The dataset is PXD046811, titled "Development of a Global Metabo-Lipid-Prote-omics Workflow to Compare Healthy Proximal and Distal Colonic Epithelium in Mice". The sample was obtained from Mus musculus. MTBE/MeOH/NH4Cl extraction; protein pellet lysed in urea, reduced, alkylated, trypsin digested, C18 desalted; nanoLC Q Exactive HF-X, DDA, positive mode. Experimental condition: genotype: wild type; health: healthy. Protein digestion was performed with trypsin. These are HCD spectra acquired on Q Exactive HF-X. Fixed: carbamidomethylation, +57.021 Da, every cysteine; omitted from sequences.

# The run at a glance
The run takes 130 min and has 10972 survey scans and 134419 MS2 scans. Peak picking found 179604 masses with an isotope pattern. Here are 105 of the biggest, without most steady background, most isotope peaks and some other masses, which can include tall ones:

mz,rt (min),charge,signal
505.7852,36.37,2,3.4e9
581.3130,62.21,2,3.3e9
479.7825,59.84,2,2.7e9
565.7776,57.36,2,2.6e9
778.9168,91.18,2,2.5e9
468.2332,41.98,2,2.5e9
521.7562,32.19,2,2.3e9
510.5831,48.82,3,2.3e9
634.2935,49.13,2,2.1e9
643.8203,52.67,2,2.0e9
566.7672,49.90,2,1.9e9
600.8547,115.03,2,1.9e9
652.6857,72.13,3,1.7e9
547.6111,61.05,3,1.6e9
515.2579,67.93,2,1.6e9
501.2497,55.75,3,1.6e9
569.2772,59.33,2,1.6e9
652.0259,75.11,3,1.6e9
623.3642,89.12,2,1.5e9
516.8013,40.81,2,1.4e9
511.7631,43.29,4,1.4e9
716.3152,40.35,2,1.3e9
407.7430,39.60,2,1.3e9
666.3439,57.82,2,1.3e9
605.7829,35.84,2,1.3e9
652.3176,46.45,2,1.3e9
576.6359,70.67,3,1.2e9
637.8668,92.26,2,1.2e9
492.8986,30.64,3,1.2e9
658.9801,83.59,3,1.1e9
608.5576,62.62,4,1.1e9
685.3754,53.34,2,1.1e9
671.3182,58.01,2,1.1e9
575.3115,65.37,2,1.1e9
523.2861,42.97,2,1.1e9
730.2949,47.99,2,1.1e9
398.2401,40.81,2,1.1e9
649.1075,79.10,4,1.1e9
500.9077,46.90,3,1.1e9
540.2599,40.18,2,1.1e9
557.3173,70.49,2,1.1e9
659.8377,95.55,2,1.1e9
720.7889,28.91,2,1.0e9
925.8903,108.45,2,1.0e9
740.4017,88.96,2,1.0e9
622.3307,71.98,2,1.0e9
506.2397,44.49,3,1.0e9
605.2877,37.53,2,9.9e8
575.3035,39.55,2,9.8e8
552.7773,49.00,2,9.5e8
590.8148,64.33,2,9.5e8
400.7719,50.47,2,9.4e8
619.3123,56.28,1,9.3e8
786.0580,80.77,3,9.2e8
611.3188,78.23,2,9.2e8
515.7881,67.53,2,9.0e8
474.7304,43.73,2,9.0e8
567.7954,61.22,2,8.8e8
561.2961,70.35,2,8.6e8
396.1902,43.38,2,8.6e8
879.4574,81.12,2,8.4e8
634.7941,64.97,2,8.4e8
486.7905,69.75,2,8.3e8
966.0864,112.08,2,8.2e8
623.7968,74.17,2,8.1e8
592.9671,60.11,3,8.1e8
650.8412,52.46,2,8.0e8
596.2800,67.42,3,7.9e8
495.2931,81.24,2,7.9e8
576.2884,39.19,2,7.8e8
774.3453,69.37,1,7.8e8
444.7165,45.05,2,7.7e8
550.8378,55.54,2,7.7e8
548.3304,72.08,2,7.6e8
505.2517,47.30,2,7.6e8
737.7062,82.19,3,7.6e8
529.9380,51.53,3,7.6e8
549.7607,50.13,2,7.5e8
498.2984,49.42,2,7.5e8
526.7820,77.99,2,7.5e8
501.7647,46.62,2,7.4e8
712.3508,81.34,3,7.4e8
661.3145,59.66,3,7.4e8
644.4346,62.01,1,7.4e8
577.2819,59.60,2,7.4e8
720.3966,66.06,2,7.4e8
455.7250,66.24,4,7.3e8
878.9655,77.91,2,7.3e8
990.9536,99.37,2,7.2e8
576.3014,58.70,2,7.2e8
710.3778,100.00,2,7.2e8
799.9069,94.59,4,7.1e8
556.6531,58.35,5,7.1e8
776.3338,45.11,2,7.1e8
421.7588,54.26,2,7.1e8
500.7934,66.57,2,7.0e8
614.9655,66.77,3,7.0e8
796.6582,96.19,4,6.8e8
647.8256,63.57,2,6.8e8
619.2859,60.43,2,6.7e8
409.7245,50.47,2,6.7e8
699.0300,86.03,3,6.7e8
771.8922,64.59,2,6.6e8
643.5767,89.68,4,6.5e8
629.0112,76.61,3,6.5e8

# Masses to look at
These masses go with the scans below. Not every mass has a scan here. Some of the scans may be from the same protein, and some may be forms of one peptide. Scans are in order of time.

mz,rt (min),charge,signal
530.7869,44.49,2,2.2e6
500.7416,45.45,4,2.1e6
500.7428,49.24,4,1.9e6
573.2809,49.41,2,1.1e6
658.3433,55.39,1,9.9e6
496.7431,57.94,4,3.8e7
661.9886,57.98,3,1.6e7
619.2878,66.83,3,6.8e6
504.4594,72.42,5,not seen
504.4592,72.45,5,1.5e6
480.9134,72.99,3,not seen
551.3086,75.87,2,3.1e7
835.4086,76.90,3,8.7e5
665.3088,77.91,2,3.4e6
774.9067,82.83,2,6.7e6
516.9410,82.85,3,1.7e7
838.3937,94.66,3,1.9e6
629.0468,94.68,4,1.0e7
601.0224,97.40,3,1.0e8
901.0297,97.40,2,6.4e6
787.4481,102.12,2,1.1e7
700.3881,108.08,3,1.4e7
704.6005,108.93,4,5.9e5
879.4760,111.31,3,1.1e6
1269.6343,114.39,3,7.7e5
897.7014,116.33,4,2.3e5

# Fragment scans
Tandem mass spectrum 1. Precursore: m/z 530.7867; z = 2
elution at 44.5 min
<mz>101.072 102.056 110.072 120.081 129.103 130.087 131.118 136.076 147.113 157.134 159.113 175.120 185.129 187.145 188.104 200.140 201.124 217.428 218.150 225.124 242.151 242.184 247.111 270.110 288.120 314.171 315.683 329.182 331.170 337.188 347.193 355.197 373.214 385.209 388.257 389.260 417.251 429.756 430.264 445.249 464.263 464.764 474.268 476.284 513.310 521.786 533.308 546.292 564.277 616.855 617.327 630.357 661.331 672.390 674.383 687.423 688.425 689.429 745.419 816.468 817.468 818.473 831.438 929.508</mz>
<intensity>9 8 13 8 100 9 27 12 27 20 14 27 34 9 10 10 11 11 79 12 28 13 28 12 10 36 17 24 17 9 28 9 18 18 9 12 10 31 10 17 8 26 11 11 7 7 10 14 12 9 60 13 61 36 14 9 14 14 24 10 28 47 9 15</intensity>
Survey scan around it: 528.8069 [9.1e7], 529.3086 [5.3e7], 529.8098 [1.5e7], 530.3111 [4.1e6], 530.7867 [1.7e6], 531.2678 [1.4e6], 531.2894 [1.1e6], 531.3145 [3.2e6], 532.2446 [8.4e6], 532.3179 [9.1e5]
Best match: SDLKAELER (prob. 90%)
Protein: Cytoplasmic dynein 1 intermediate chain 2 (Dync1i2, O88487) (or a close relative)
Assigned peaks:
175.120: y1
417.251: y3
546.292: y4
617.327: y5
745.419: y6
373.214: y6++
429.756: y7++
521.786: parent-H2O++
102.056: immonium E

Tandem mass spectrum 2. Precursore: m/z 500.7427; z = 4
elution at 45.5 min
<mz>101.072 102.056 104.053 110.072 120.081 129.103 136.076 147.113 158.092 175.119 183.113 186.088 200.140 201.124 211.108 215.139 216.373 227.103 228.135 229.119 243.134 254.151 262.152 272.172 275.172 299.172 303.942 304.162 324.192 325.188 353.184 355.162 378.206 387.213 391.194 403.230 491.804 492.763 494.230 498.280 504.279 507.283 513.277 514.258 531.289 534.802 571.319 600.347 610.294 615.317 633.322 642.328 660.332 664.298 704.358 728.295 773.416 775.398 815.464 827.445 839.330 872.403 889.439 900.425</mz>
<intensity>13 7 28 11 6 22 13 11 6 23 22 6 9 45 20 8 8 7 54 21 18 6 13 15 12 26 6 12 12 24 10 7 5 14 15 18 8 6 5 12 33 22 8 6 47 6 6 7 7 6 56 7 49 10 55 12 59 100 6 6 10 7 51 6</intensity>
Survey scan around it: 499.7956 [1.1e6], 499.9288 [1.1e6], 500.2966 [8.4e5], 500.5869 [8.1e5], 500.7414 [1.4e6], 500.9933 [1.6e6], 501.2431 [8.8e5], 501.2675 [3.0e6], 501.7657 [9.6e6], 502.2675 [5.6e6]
Best match: KGRPMVISSGMQSM(ox)DTMK (prob. 50%); alternatively KGRPMVISSGMQSMDTM(ox)K (prob. 10%)
Positional isomers that this scan does not fully resolve.
Protein: N-acetylneuraminate-9-phosphate synthase (Nans, Q99J77), if the peptide is right
Assigned peaks (first sequence):
147.113: y1
494.230: y4
728.295: y6
507.283: b10++
129.103: y1-H2O
664.298: y6-CH4SO
839.330: y7-NH3
498.280: b10-H2O++
101.072: immonium Q
104.053: immonium M

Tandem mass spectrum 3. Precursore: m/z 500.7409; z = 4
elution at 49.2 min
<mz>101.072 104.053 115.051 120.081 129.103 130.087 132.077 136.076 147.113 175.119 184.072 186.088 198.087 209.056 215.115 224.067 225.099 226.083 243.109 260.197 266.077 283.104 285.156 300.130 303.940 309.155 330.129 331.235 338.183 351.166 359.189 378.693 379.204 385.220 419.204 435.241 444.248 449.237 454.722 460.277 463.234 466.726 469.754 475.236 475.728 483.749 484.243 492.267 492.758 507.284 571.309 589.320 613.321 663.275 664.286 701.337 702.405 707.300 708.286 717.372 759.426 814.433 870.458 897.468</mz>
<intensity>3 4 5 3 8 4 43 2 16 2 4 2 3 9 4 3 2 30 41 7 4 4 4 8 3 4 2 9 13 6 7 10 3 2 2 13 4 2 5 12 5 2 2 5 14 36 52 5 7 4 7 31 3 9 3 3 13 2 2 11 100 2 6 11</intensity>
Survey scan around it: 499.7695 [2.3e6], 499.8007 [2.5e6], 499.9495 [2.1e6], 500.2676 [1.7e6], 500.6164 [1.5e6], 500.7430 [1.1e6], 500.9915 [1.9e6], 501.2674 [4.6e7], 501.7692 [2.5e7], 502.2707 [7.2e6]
Best match: KGRPMVISSGM(ox)QSMDTMK (prob. 30%); alternatively KGRPMVISSGMQSM(ox)DTMK (prob. 25%)
Positional isomers that this scan does not fully resolve.
Protein: N-acetylneuraminate-9-phosphate synthase (Nans, Q99J77), if the peptide is right
Assigned peaks (first sequence):
147.113: y1
379.204: y3
507.284: b10++
129.103: y1-H2O
130.087: y1-NH3
707.300: y13-NH3++
101.072: immonium Q
104.053: immonium M
Likely co-fragmented peptide: NQGIEEALK (2+, m/z 501.27): b2 243.109, y2 260.197, b3 300.130, y3 331.235, y4 460.277, y5 589.320, y6 702.405, y7 759.426

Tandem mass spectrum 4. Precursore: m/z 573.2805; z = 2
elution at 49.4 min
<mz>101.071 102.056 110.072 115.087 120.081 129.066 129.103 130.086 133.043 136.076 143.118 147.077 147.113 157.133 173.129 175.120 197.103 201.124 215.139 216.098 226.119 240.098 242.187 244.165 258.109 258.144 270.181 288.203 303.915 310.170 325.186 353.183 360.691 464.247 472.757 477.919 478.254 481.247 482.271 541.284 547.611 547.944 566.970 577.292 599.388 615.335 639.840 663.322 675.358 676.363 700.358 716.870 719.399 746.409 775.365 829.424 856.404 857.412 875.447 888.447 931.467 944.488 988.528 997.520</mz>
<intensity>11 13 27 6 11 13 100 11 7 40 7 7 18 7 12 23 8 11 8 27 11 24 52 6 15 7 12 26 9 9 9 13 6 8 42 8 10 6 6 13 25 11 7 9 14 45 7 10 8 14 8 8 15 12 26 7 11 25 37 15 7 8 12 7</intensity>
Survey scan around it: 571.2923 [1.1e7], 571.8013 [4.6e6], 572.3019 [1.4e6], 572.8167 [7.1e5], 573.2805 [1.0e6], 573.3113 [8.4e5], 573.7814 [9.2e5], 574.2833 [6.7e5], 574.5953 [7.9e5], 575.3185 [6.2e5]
Best match: EQICPLEEK (prob. 99%)
Protein: Isoform 2 of Dedicator of cytokinesis protein 9 (Dock9, Q8BIK4-2) (or a close relative)
Assigned peaks:
147.113: y1
615.335: y5
775.365: y6
888.447: y7
258.109: b2
129.103: y1-H2O
130.086: y1-NH3
258.144: y2-H2O
240.098: b2-H2O
353.183: b3-H2O
102.056: a1
101.071: immonium Q
133.043: immonium C(cam)

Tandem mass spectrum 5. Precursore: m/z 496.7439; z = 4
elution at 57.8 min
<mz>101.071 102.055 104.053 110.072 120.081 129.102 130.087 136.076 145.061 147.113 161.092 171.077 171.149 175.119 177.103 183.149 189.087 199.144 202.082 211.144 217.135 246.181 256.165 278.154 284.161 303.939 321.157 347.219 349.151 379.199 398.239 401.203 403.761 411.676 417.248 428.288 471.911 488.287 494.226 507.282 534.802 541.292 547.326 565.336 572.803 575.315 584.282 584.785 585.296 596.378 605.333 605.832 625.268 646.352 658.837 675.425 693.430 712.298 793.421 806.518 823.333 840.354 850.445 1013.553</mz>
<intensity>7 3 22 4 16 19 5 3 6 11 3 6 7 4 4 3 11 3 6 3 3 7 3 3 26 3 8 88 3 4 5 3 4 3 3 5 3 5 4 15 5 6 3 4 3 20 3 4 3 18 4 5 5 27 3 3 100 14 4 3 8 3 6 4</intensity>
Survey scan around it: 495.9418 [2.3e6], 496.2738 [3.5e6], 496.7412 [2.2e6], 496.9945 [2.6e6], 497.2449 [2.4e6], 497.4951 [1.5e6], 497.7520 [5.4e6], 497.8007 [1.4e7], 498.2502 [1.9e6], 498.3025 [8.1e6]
Best match: KGRPMVISSGMQSMDTMK (prob. 90%)
Protein: N-acetylneuraminate-9-phosphate synthase (Nans, Q99J77)
Assigned peaks:
147.113: y1
278.154: y2
379.199: y3
494.226: y4
625.268: y5
712.298: y6
840.354: y7
1013.553: b10
507.282: b10++
572.803: b11++
129.102: y1-H2O
130.087: y1-NH3
823.333: y7-NH3
411.676: y7-H2O++
101.071: immonium Q
104.053: immonium M

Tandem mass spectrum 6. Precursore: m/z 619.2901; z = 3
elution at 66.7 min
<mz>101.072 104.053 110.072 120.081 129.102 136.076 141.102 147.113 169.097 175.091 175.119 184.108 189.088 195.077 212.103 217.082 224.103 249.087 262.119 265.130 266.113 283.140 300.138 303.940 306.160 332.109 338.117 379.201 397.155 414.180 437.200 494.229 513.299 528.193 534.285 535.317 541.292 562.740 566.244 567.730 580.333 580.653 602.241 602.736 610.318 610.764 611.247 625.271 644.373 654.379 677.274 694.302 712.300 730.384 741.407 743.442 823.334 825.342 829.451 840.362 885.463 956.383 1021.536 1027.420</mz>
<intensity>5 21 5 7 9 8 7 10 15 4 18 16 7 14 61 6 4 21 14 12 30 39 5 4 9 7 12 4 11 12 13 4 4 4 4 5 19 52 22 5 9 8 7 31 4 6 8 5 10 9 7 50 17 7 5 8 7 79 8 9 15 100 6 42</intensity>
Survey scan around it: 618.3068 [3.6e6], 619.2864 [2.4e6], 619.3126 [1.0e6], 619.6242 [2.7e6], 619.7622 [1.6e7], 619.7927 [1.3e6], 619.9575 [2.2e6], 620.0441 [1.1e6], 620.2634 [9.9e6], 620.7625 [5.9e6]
Relative to scan 5, this peptide measures about 128.10 Da lighter. The peaks in common include that scan's y1, y3, y4, y5, y6 and y7. Moved by the same mass: that scan's b10 to 885.463 (b9 here).
Best match: GRPMVISSGMQSMDTMK (prob. 99%)
Protein: N-acetylneuraminate-9-phosphate synthase (Nans, Q99J77)
Assigned peaks:
147.113: y1
379.201: y3
494.229: y4
625.271: y5
712.300: y6
840.362: y7
541.292: b5
654.379: b6
741.407: b7
885.463: b9
129.102: y1-H2O
823.334: y7-NH3
513.299: a5
101.072: immonium Q
104.053: immonium M
Likely co-fragmented peptide: NPAMMQEMMR (2+, m/z 619.76): y1 175.119, b2 212.103, b3 283.140, y2 306.160, b4 414.180, y3 437.200, y4 566.244, y5 694.302, y6 825.342, y7 956.383, y8 1027.420

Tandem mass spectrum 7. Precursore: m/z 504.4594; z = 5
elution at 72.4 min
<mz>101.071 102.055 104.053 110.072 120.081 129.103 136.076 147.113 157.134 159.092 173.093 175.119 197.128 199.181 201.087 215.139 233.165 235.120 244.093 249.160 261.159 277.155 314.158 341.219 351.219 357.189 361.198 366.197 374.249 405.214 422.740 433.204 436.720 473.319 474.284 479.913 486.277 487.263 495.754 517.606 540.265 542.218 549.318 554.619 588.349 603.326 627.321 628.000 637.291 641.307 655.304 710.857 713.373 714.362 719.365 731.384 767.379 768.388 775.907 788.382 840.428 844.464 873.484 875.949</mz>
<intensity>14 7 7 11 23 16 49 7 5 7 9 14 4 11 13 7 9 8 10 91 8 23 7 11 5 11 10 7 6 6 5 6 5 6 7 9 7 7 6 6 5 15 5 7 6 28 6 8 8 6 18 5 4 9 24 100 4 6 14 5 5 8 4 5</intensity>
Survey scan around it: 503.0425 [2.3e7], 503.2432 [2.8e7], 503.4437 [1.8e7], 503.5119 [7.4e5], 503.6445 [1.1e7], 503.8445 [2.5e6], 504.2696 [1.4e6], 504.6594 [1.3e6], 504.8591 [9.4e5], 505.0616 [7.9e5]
Best match: HPCFIIAEIGQNHQGDIDVAKR (prob. 99%)
Protein: N-acetylneuraminate-9-phosphate synthase (Nans, Q99J77)
Assigned peaks:
175.119: y1
374.249: y3
473.319: y4
588.349: y5
351.219: y6++
873.484: y8
719.365: y13++
479.913: y13+++
775.907: y14++
517.606: y14+++
840.428: y15++
875.949: y16++
235.120: b2
542.218: b4
655.304: b5
768.388: b6
710.857: y13-NH3++
637.291: b5-H2O
101.071: immonium Q
102.055: immonium E
110.072: immonium H
120.081: immonium F
Likely co-fragmented peptide: YIQELWR (2+, m/z 504.27): b2 277.155, y2 361.198, b3 405.214, y3 474.284, y4 603.326, y5 731.384, y6 844.464

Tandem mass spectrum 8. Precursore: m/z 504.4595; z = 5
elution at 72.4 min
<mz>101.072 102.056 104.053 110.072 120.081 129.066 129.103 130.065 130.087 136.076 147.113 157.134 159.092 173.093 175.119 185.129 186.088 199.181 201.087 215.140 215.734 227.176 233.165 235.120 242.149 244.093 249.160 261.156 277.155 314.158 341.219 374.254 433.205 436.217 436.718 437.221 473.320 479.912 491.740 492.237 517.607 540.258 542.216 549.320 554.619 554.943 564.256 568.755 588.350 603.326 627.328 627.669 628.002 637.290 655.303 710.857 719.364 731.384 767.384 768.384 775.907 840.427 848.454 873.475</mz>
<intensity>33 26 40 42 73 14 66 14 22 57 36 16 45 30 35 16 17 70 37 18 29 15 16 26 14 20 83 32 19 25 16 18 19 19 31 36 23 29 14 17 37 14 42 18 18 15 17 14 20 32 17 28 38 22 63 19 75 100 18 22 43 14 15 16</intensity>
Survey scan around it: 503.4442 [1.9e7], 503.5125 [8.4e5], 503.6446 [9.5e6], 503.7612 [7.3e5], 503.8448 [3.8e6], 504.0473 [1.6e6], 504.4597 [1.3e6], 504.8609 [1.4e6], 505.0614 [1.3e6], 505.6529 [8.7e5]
Same precursor as scan 7 and at about the same time. Shared peaks include that scan's y4, y5, y8, y13++, y13+++, y14++, y14+++ and y15++.
Best match: HPCFIIAEIGQNHQGDIDVAKR (prob. 99%)
Protein: N-acetylneuraminate-9-phosphate synthase (Nans, Q99J77)
Assigned peaks:
175.119: y1
374.254: y3
473.320: y4
588.350: y5
873.475: y8
719.364: y13++
479.912: y13+++
775.907: y14++
517.607: y14+++
840.427: y15++
235.120: b2
542.216: b4
655.303: b5
768.384: b6
710.857: y13-NH3++
637.290: b5-H2O
101.072: immonium Q
102.056: immonium E
110.072: immonium H
120.081: immonium F

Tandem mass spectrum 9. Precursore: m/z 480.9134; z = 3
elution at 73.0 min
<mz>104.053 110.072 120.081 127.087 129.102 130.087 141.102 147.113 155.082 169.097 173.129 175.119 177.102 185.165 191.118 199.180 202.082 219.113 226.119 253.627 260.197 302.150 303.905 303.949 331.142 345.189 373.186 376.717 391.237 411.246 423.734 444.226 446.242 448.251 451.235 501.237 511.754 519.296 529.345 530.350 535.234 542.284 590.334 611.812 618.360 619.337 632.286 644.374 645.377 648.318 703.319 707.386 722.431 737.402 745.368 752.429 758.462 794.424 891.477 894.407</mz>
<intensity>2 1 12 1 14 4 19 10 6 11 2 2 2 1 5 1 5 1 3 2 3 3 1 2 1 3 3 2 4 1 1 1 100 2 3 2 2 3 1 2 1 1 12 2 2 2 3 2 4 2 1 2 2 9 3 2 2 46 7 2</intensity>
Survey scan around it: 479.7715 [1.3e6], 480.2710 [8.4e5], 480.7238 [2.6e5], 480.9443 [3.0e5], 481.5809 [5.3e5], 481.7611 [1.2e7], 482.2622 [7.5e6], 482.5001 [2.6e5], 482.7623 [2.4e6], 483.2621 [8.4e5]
Best match: AFSLKEDQMLMK (prob. 90%)
Protein: Immunity-related GTPase family M protein 3 (Igtp, Q9DCE9)
Assigned peaks:
147.113: y1
391.237: y3
894.407: y7
511.754: y8++
611.812: y10++
219.113: b2
129.102: y1-H2O
130.087: y1-NH3
191.118: a2
104.053: immonium M
120.081: immonium F

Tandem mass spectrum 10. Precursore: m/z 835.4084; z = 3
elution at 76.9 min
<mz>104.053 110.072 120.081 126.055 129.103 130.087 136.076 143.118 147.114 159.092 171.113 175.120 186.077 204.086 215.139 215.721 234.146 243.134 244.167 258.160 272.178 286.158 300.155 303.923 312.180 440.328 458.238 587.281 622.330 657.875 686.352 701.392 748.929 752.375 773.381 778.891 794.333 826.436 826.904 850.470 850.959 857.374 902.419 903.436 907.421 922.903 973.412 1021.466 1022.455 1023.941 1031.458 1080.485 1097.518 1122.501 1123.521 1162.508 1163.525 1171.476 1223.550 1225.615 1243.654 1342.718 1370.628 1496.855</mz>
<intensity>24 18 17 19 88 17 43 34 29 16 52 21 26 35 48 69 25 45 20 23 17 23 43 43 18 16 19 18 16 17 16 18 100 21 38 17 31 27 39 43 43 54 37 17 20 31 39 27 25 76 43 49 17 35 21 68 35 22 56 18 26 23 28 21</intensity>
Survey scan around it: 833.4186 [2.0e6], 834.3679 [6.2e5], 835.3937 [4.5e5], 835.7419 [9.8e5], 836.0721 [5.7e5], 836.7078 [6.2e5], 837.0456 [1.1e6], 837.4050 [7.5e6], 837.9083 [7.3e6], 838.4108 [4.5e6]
Best match: KVLVTIEEDDTVMEESVESHSK (prob. 99%)
Protein: N-acetylneuraminate-9-phosphate synthase (Nans, Q99J77)
Assigned peaks:
147.114: y1
234.146: y2
458.238: y4
587.281: y5
686.352: y6
773.381: y7
902.419: y8
1031.458: y9
1162.508: y10
440.328: b4
1243.654: b11
622.330: b11++
1342.718: b12
129.103: y1-H2O
130.087: y1-NH3
973.412: y17-H2O++
1023.941: y18-H2O++
104.053: immonium M
110.072: immonium H
Likely co-fragmented peptide: VAEFTTNLMEEEEK (2+, m/z 835.39): b2 171.113, b3 300.155, y6 794.333, y9 1122.501, y10 1223.550, y11 1370.628

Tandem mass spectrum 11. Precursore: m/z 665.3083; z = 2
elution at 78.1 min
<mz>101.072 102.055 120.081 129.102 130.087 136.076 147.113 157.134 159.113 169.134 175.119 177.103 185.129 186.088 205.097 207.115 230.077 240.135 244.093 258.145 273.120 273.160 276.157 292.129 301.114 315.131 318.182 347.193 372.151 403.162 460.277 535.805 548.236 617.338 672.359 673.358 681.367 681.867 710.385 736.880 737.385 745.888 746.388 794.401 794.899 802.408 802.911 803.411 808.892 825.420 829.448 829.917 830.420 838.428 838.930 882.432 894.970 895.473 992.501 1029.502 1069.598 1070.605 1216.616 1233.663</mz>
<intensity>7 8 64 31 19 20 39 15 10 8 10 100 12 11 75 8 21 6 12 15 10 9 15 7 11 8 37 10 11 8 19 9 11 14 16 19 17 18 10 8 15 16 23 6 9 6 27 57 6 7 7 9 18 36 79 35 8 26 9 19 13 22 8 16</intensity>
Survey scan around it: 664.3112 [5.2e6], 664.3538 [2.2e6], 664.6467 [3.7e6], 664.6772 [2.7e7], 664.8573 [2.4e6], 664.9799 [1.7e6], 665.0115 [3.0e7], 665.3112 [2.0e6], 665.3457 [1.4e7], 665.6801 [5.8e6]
Best match: GGDAFGDTSFLSR (prob. 90%)
Protein: Cdc42 effector protein 5 (Cdc42ep5, Q9Z0X0)
Assigned peaks:
175.119: y1
710.385: y6
882.432: y8
1029.502: y9
230.077: b3
301.114: b4
273.120: a4
120.081: immonium F
Likely co-fragmented peptide: GFLANEQYGALRPDLAEK (3+, m/z 664.68): y1 147.113, b2 205.097, y2 276.157, b3 318.182, y3 347.193, y4 460.277, y6 672.359, y10 1069.598

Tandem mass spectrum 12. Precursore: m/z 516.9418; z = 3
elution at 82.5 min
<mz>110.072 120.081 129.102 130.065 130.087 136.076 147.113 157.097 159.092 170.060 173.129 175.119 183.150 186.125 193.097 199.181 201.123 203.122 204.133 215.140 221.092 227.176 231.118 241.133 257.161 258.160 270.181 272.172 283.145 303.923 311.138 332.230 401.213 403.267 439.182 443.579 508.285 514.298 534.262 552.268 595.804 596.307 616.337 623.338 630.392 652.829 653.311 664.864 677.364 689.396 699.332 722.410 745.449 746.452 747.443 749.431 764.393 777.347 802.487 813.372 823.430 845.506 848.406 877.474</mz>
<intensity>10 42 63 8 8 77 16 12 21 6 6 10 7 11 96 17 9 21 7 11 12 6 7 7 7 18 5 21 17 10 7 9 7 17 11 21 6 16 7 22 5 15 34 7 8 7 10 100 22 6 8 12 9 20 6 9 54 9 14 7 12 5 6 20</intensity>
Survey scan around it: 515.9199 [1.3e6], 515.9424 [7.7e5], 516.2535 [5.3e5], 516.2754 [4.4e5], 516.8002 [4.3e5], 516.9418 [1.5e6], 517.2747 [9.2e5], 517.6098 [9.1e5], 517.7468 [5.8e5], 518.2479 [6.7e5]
Best match: GYPPEDIFNLAGKK (prob. 90%)
Protein: N-acetylneuraminate-9-phosphate synthase (Nans, Q99J77)
Assigned peaks:
147.113: y1
332.230: y3
403.267: y4
630.392: y6
616.337: y11++
664.864: y12++
443.579: y12+++
221.092: b2
129.102: y1-H2O
130.087: y1-NH3
193.097: a2
257.161: int(AGK)
439.182: int(PPED)
552.268: int(PPEDI)
699.332: int(PPEDIF)
120.081: immonium F
136.076: immonium Y
Likely co-fragmented peptide: GVLSYLEPR (2+, m/z 517.29): b2 157.097, y1 175.119, b3 270.181, y2 272.172, y3 401.213, y4 514.298, y5 677.364, y6 764.393, y7 877.474

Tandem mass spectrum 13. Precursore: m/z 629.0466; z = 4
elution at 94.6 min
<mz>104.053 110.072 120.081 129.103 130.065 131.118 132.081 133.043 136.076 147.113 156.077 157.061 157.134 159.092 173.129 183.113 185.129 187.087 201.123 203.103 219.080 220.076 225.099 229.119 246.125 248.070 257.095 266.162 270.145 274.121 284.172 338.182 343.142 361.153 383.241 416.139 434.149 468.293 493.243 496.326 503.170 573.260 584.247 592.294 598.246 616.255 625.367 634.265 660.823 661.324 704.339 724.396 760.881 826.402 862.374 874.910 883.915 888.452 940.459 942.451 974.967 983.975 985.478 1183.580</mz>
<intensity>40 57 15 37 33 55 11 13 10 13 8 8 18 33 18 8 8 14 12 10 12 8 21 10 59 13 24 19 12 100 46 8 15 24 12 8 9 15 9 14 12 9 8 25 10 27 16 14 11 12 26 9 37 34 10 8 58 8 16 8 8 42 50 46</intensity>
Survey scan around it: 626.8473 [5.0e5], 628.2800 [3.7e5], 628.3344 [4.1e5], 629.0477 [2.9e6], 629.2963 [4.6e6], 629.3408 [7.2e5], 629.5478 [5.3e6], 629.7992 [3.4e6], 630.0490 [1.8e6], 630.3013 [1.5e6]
Best match: ICSWSLDMLSHPQDSMELVHK (prob. 99%)
Protein: Cytoplasmic dynein 1 intermediate chain 2 (Dync1i2, O88487)
Assigned peaks:
147.113: y1
284.172: y2
383.241: y3
496.326: y4
625.367: y5
1183.580: y10
592.294: y10++
660.823: y11++
704.339: y12++
760.881: y13++
826.402: y14++
883.915: y15++
940.459: y16++
983.975: y17++
274.121: b2
361.153: b3
634.265: b5
862.374: b7
129.103: y1-H2O
266.162: y2-H2O
874.910: y15-H2O++
974.967: y17-H2O++
343.142: b3-H2O
616.255: b5-H2O
246.125: a2
173.129: int(SL-CO)
183.113: int(SL-H2O)
201.123: int(SL)
219.080: int(SM)
220.076: int(CS-CO)
225.099: int(SH)
229.119: int(LD)
248.070: int(CS)
338.182: int(LSH)
416.139: int(CSW-H2O)
434.149: int(CSW)
104.053: immonium M
110.072: immonium H
133.043: immonium C(cam)
159.092: immonium W
661.324: y11++ iso1

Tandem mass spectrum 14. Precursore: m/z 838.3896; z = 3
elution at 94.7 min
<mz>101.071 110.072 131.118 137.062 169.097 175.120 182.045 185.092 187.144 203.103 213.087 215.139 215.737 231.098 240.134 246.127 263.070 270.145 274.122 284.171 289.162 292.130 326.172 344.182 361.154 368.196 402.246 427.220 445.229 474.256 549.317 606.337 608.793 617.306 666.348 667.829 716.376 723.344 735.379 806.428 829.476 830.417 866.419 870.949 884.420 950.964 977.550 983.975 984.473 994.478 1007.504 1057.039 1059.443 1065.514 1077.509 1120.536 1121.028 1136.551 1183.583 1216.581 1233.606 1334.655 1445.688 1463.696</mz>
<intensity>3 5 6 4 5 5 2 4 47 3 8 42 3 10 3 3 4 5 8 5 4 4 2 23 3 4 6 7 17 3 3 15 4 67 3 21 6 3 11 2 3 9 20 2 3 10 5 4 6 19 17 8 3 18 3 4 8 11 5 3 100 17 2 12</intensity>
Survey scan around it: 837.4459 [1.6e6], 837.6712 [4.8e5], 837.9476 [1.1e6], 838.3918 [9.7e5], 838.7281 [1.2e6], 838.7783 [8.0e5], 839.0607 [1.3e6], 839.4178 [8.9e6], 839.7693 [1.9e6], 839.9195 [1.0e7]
The same neutral mass as scan 13, in a different charge state and at about the same time. Shared peaks include that scan's b2, b3, y2, y10 and y17++.
Best match: ICSWSLDMLSHPQDSMELVHK (prob. 90%)
Protein: Cytoplasmic dynein 1 intermediate chain 2 (Dync1i2, O88487)
Assigned peaks:
284.171: y2
1183.583: y10
983.975: y17++
1120.536: y19++
274.122: b2
361.154: b3
246.127: a2
101.071: immonium Q
110.072: immonium H
984.473: y17++ iso1
1121.028: y19++ iso1

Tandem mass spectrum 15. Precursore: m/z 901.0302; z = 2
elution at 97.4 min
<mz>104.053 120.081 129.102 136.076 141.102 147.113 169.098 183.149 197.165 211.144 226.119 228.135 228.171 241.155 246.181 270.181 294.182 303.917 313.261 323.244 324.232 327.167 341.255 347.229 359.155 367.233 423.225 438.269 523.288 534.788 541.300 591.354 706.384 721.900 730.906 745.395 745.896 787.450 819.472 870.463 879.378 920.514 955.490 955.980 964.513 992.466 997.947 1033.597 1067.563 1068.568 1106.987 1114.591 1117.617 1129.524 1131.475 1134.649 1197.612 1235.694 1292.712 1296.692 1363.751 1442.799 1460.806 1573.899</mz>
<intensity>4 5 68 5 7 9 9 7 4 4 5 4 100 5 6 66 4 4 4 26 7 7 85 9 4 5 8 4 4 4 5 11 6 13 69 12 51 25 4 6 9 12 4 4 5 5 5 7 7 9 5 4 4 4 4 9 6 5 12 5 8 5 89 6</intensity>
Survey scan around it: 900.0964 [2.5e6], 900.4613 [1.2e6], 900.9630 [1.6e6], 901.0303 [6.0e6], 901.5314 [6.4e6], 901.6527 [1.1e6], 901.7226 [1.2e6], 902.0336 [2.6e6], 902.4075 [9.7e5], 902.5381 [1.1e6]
Best match: VKIPAGTTLTLDMLTVK (prob. 99%)
Protein: N-acetylneuraminate-9-phosphate synthase (Nans, Q99J77)
Assigned peaks:
147.113: y1
246.181: y2
347.229: y3
591.354: y5
706.384: y6
819.472: y7
920.514: y8
1033.597: y9
1134.649: y10
1235.694: y11
1292.712: y12
1363.751: y13
1460.806: y14
730.906: y14++
1573.899: y15
787.450: y15++
228.171: b2
341.255: b3
129.102: y1-H2O
1117.617: y10-NH3
1442.799: y14-H2O
721.900: y14-H2O++
211.144: b2-NH3
323.244: b3-H2O
324.232: b3-NH3
313.261: a3
141.102: int(PA-CO)
169.098: int(PA)
226.119: int(PAG)
327.167: int(PAGT)
541.300: int(PAGTTL)
104.053: immonium M
Likely co-fragmented peptide: VGDSMSMGNDFDVFAHIGNDTSETR (3+, m/z 901.39): b4 359.155, y8 879.378, y9 992.466, y10 1129.524

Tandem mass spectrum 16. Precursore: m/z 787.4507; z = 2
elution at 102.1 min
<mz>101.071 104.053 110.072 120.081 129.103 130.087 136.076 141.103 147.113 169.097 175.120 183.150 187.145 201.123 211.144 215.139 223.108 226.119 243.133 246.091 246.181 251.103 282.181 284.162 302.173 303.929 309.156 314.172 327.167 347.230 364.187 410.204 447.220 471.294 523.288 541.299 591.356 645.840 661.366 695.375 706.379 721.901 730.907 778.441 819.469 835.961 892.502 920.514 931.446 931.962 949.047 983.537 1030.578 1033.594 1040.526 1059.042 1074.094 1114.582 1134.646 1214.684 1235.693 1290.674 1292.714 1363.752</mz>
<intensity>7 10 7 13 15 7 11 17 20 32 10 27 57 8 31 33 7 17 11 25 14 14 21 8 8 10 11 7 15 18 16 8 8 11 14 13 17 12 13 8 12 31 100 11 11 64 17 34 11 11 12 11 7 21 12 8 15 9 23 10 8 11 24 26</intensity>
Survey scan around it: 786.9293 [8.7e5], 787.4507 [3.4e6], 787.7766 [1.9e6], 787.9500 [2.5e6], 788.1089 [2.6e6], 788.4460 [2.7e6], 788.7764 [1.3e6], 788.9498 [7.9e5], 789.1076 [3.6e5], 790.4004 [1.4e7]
Relative to scan 15, this peptide measures about 227.16 Da lighter. Shared peaks include that scan's y7, y8, y9, y10, y11, y12, y13 and y14++.
Best match: IPAGTTLTLDMLTVK (prob. 99%)
Protein: N-acetylneuraminate-9-phosphate synthase (Nans, Q99J77)
Assigned peaks:
147.113: y1
246.181: y2
347.230: y3
591.356: y5
706.379: y6
819.469: y7
920.514: y8
1033.594: y9
1134.646: y10
1235.693: y11
1292.714: y12
1363.752: y13
730.907: y14++
211.144: b2
282.181: b3
541.299: b6
983.537: b10
1114.582: b11
129.103: y1-H2O
130.087: y1-NH3
721.901: y14-H2O++
523.288: b6-H2O
183.150: a2
778.441: parent-H2O++
141.103: int(PA-CO)
169.097: int(PA)
201.123: int(TV)
226.119: int(PAG)
327.167: int(PAGT)
104.053: immonium M
Likely co-fragmented peptide: TLSYLLPAIVHINHQPFLER (3+, m/z 787.77): y1 175.120, b2 215.139, b3 302.173, y5 661.366, y8 1040.526, y10 1290.674

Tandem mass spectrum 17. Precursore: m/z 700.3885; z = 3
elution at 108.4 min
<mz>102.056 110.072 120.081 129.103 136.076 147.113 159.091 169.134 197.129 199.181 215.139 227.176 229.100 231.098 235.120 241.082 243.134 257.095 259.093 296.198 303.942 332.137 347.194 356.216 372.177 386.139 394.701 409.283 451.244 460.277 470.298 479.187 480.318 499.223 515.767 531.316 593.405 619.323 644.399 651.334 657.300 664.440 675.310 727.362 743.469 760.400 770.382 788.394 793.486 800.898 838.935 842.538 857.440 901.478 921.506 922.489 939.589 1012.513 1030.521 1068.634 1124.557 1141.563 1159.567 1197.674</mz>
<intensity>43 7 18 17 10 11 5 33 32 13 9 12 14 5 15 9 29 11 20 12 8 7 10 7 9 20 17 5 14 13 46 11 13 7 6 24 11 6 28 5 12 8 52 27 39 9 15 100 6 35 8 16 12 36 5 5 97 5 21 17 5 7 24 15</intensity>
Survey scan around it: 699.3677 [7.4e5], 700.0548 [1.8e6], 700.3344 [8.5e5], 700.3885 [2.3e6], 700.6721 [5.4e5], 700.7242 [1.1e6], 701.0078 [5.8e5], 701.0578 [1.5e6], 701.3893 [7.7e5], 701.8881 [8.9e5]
Best match: HPDEPVLLEEPVVLALAEK as its M+1 isotope (prob. 90%)
Protein: Aldo-keto reductase family 1 member A1 (Akr1a1, Q9JII6)
Assigned peaks:
147.113: y1
347.194: y3
460.277: y4
531.316: y5
644.399: y6
743.469: y7
842.538: y8
939.589: y9
470.298: y9++
1068.634: y10
1197.674: y11
235.120: b2
479.187: b4
675.310: b6
788.394: b7
394.701: b7++
901.478: b8
451.244: b8++
1030.521: b9
515.767: b9++
1159.567: b10
129.103: y1-H2O
332.137: b3-H2O
657.300: b6-H2O
770.382: b7-H2O
1012.513: b9-H2O
1141.563: b10-H2O
760.400: a7
169.134: int(PV-CO)
197.129: int(PV)
199.181: int(LL-CO)
215.139: int(LE-CO)
227.176: int(LL)
231.098: int(EE-CO)
241.082: int(EE-H2O)
243.134: int(LE)
259.093: int(EE)
296.198: int(PVV)
356.216: int(LLE)
372.177: int(LEE)
409.283: int(PVVL)
480.318: int(PVVLA)
593.405: int(PVVLAL)
651.334: int(PDEPVL)
102.056: immonium E
110.072: immonium H

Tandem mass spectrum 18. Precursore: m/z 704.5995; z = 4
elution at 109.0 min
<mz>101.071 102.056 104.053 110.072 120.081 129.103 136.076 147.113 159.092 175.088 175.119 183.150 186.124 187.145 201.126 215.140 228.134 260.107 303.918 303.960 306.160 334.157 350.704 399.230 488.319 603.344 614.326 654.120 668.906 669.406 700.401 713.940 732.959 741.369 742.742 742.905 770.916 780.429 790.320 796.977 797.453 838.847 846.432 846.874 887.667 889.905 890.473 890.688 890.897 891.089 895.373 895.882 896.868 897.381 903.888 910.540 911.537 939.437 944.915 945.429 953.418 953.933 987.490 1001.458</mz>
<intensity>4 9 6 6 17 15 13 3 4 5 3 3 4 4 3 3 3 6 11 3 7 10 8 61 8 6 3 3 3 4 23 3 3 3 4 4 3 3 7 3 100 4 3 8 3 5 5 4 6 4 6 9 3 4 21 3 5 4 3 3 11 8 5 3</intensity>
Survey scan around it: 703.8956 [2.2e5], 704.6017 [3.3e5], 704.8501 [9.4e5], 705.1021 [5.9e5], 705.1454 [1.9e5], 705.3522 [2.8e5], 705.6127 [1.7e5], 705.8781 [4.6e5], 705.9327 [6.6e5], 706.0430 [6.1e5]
Best match: FWEEEFHKDMEALNVLPPDVLTR (prob. 90%)
Protein: Cysteine--tRNA ligase, cytoplasmic (Cars1, Q9ER72)
Assigned peaks:
175.119: y1
488.319: y4
603.344: y5
700.401: y6
350.704: y6++
797.453: y7
399.230: y7++
910.540: y8
334.157: b2
790.320: b12++
846.874: b13++
903.888: b14++
953.418: b15++
186.124: y3-H2O++
780.429: y7-NH3
895.373: b14-NH3++
944.915: b15-NH3++
1001.458: b16-NH3++
306.160: a2
187.145: int(LT-CO)
215.140: int(LT)
228.134: int(LN)
102.056: immonium E
104.053: immonium M
110.072: immonium H
120.081: immonium F
159.092: immonium W
895.882: b14-NH3++ iso1

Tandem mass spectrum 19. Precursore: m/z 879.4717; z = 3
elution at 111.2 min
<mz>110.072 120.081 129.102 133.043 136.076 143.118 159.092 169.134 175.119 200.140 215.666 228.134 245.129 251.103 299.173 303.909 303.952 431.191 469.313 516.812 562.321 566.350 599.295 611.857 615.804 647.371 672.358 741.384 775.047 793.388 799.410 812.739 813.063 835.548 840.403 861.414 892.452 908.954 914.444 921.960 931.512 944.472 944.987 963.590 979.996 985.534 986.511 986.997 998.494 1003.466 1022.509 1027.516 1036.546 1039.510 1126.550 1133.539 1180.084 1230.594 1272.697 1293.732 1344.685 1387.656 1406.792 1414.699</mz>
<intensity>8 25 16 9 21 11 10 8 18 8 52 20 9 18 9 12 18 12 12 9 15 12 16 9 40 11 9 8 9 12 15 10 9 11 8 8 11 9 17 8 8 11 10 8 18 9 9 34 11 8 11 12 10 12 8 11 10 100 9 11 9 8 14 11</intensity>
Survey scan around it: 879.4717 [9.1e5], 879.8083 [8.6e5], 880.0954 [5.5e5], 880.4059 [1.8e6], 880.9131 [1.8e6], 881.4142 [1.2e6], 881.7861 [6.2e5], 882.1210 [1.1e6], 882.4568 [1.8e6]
Best match: KGIGLPVAVQCVALPWQEELCLR (prob. 90%)
Protein: Fatty-acid amide hydrolase 1 (Faah, O08914)
Assigned peaks:
175.119: y1
1133.539: y8
1230.594: y9
615.804: y9++
1414.699: y11
986.511: y16++
469.313: b5
835.548: b9
963.590: b10
562.321: b11++
611.857: b12++
1293.732: b13
647.371: b13++
1406.792: b14
672.358: y5-H2O
892.452: y14-H2O++
1027.516: y17-NH3++
228.134: int(GIG)
299.173: int(AVQ)
133.043: immonium C(cam)
159.092: immonium W

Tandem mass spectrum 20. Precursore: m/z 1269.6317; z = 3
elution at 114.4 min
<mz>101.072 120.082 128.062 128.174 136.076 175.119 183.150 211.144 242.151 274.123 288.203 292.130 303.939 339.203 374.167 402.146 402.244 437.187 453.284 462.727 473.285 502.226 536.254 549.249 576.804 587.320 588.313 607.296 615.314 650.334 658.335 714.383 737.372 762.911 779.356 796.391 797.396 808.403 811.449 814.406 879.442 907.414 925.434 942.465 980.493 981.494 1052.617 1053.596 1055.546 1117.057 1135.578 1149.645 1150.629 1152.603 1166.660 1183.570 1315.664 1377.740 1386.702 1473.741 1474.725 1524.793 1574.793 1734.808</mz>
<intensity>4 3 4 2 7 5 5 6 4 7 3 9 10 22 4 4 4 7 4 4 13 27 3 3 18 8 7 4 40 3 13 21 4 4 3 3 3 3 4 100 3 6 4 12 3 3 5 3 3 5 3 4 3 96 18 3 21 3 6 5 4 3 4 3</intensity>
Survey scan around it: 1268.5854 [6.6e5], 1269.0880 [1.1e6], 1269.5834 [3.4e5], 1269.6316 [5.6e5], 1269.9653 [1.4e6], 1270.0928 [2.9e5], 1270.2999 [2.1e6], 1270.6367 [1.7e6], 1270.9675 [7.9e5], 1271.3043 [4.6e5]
Best match: (pyro)-QVYQIVKPLNPNFCFLQCTSAYPLQPEDANLR (prob. 99%)
Protein: N-acetylneuraminate-9-phosphate synthase (Nans, Q99J77)
Assigned peaks:
175.119: y1
288.203: y2
402.244: y3
473.285: y4
588.313: y5
814.406: y7
942.465: y8
1055.546: y9
1152.603: y10
576.804: y10++
1315.664: y11
658.335: y11++
1386.702: y12
1473.741: y13
737.372: y13++
1574.793: y14
1734.808: y15
374.167: b3
502.226: b4
615.314: b5
714.383: b6
1052.617: b9
1166.660: b10
1377.740: b12
762.911: b13++
1117.057: b18++
796.391: y7-H2O
925.434: y8-NH3
462.727: y8-H2O++
1135.578: y10-NH3
587.320: a5
183.150: int(PL-CO)
211.144: int(PL)
242.151: int(QI)
292.130: int(YQ)
339.203: int(PLQ)
453.284: int(KPLN)
549.249: int(CFLQ)
779.356: int(PNFCFL)
101.072: immonium Q
120.082: immonium F
136.076: immonium Y

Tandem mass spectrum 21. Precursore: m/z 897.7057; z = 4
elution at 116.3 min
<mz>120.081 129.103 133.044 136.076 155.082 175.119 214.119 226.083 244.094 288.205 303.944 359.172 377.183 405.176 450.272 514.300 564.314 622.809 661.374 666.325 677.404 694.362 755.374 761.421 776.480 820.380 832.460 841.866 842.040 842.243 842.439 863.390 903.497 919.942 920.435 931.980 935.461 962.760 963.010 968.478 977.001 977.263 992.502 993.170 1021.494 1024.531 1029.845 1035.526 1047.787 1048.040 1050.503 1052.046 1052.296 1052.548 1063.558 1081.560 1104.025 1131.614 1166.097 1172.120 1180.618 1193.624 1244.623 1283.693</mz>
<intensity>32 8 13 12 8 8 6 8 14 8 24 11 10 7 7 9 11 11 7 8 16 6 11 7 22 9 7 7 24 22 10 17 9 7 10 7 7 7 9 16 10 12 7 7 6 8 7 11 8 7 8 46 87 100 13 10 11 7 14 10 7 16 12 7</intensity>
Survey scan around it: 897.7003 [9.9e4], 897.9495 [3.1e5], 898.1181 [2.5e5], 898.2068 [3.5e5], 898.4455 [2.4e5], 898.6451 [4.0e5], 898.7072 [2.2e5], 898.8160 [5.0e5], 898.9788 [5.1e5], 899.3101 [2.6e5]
Best match: ENLQQAQVRDPPLFLISCFSPSFHDFPELR (prob. 90%)
Protein: Immunity-related GTPase family M protein 3 (Igtp, Q9DCE9)
Assigned peaks:
175.119: y1
288.205: y2
514.300: y4
661.374: y5
1244.623: y10
622.809: y10++
666.325: y11++
863.390: y14++
919.942: y15++
992.502: y25+++
244.094: b2
226.083: b2-H2O
120.081: immonium F
133.044: immonium C(cam)

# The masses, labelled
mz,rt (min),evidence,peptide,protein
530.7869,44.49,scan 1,SDLKAELER,Dync1i2 (or a close relative)
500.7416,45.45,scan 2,KGRPMVISSGMQSM(ox)DTMK (uncertain),"Nans, if the peptide is right"
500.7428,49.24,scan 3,KGRPMVISSGM(ox)QSMDTMK (only a guess),"Nans, if the peptide is right"
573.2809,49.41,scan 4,EQICPLEEK,Dock9 (or a close relative)
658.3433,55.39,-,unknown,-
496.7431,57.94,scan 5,KGRPMVISSGMQSMDTMK,Nans
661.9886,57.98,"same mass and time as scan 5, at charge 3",KGRPMVISSGMQSMDTMK,Nans
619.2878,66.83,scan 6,GRPMVISSGMQSMDTMK,Nans
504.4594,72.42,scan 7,HPCFIIAEIGQNHQGDIDVAKR,Nans
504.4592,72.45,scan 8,HPCFIIAEIGQNHQGDIDVAKR,Nans
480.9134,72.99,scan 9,AFSLKEDQMLMK,Igtp
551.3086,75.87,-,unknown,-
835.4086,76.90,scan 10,KVLVTIEEDDTVMEESVESHSK,Nans
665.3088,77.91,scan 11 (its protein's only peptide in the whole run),GGDAFGDTSFLSR,Cdc42ep5 (rests on one peptide)
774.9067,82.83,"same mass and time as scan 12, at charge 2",GYPPEDIFNLAGKK,Nans
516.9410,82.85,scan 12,GYPPEDIFNLAGKK,Nans
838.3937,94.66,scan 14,ICSWSLDMLSHPQDSMELVHK,Dync1i2
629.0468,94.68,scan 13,ICSWSLDMLSHPQDSMELVHK,Dync1i2
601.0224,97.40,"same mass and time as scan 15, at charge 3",VKIPAGTTLTLDMLTVK,Nans
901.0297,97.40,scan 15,VKIPAGTTLTLDMLTVK,Nans
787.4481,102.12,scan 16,IPAGTTLTLDMLTVK,Nans
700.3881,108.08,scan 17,HPDEPVLLEEPVVLALAEK as its M+1 isotope,Akr1a1
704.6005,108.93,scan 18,FWEEEFHKDMEALNVLPPDVLTR,Cars1
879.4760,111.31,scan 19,KGIGLPVAVQCVALPWQEELCLR,Faah
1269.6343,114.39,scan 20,(pyro)-QVYQIVKPLNPNFCFLQCTSAYPLQPEDANLR,Nans
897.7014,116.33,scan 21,ENLQQAQVRDPPLFLISCFSPSFHDFPELR,Igtp

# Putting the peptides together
- Scans 1, 13 and 14: 2 peptides of Cytoplasmic dynein 1 intermediate chain 2 (Dync1i2, O88487). These scans cover residues 5-13 and 381-401 of its 612 residues. 1 of the peptides could also come from a close relative.
- Scans 5, 6, 7, 8, 10, 12, 15, 16 and 20: 8 peptides of N-acetylneuraminate-9-phosphate synthase (Nans, Q99J77). These scans cover residues 17-38, 149-198, 299-315 and 321-355 of its 359 residues. Scans 2 and 3 may belong here too.
- Scans 9 and 21: 2 peptides of Immunity-related GTPase family M protein 3 (Igtp, Q9DCE9). These scans cover residues 225-254 and 285-296 of its 423 residues.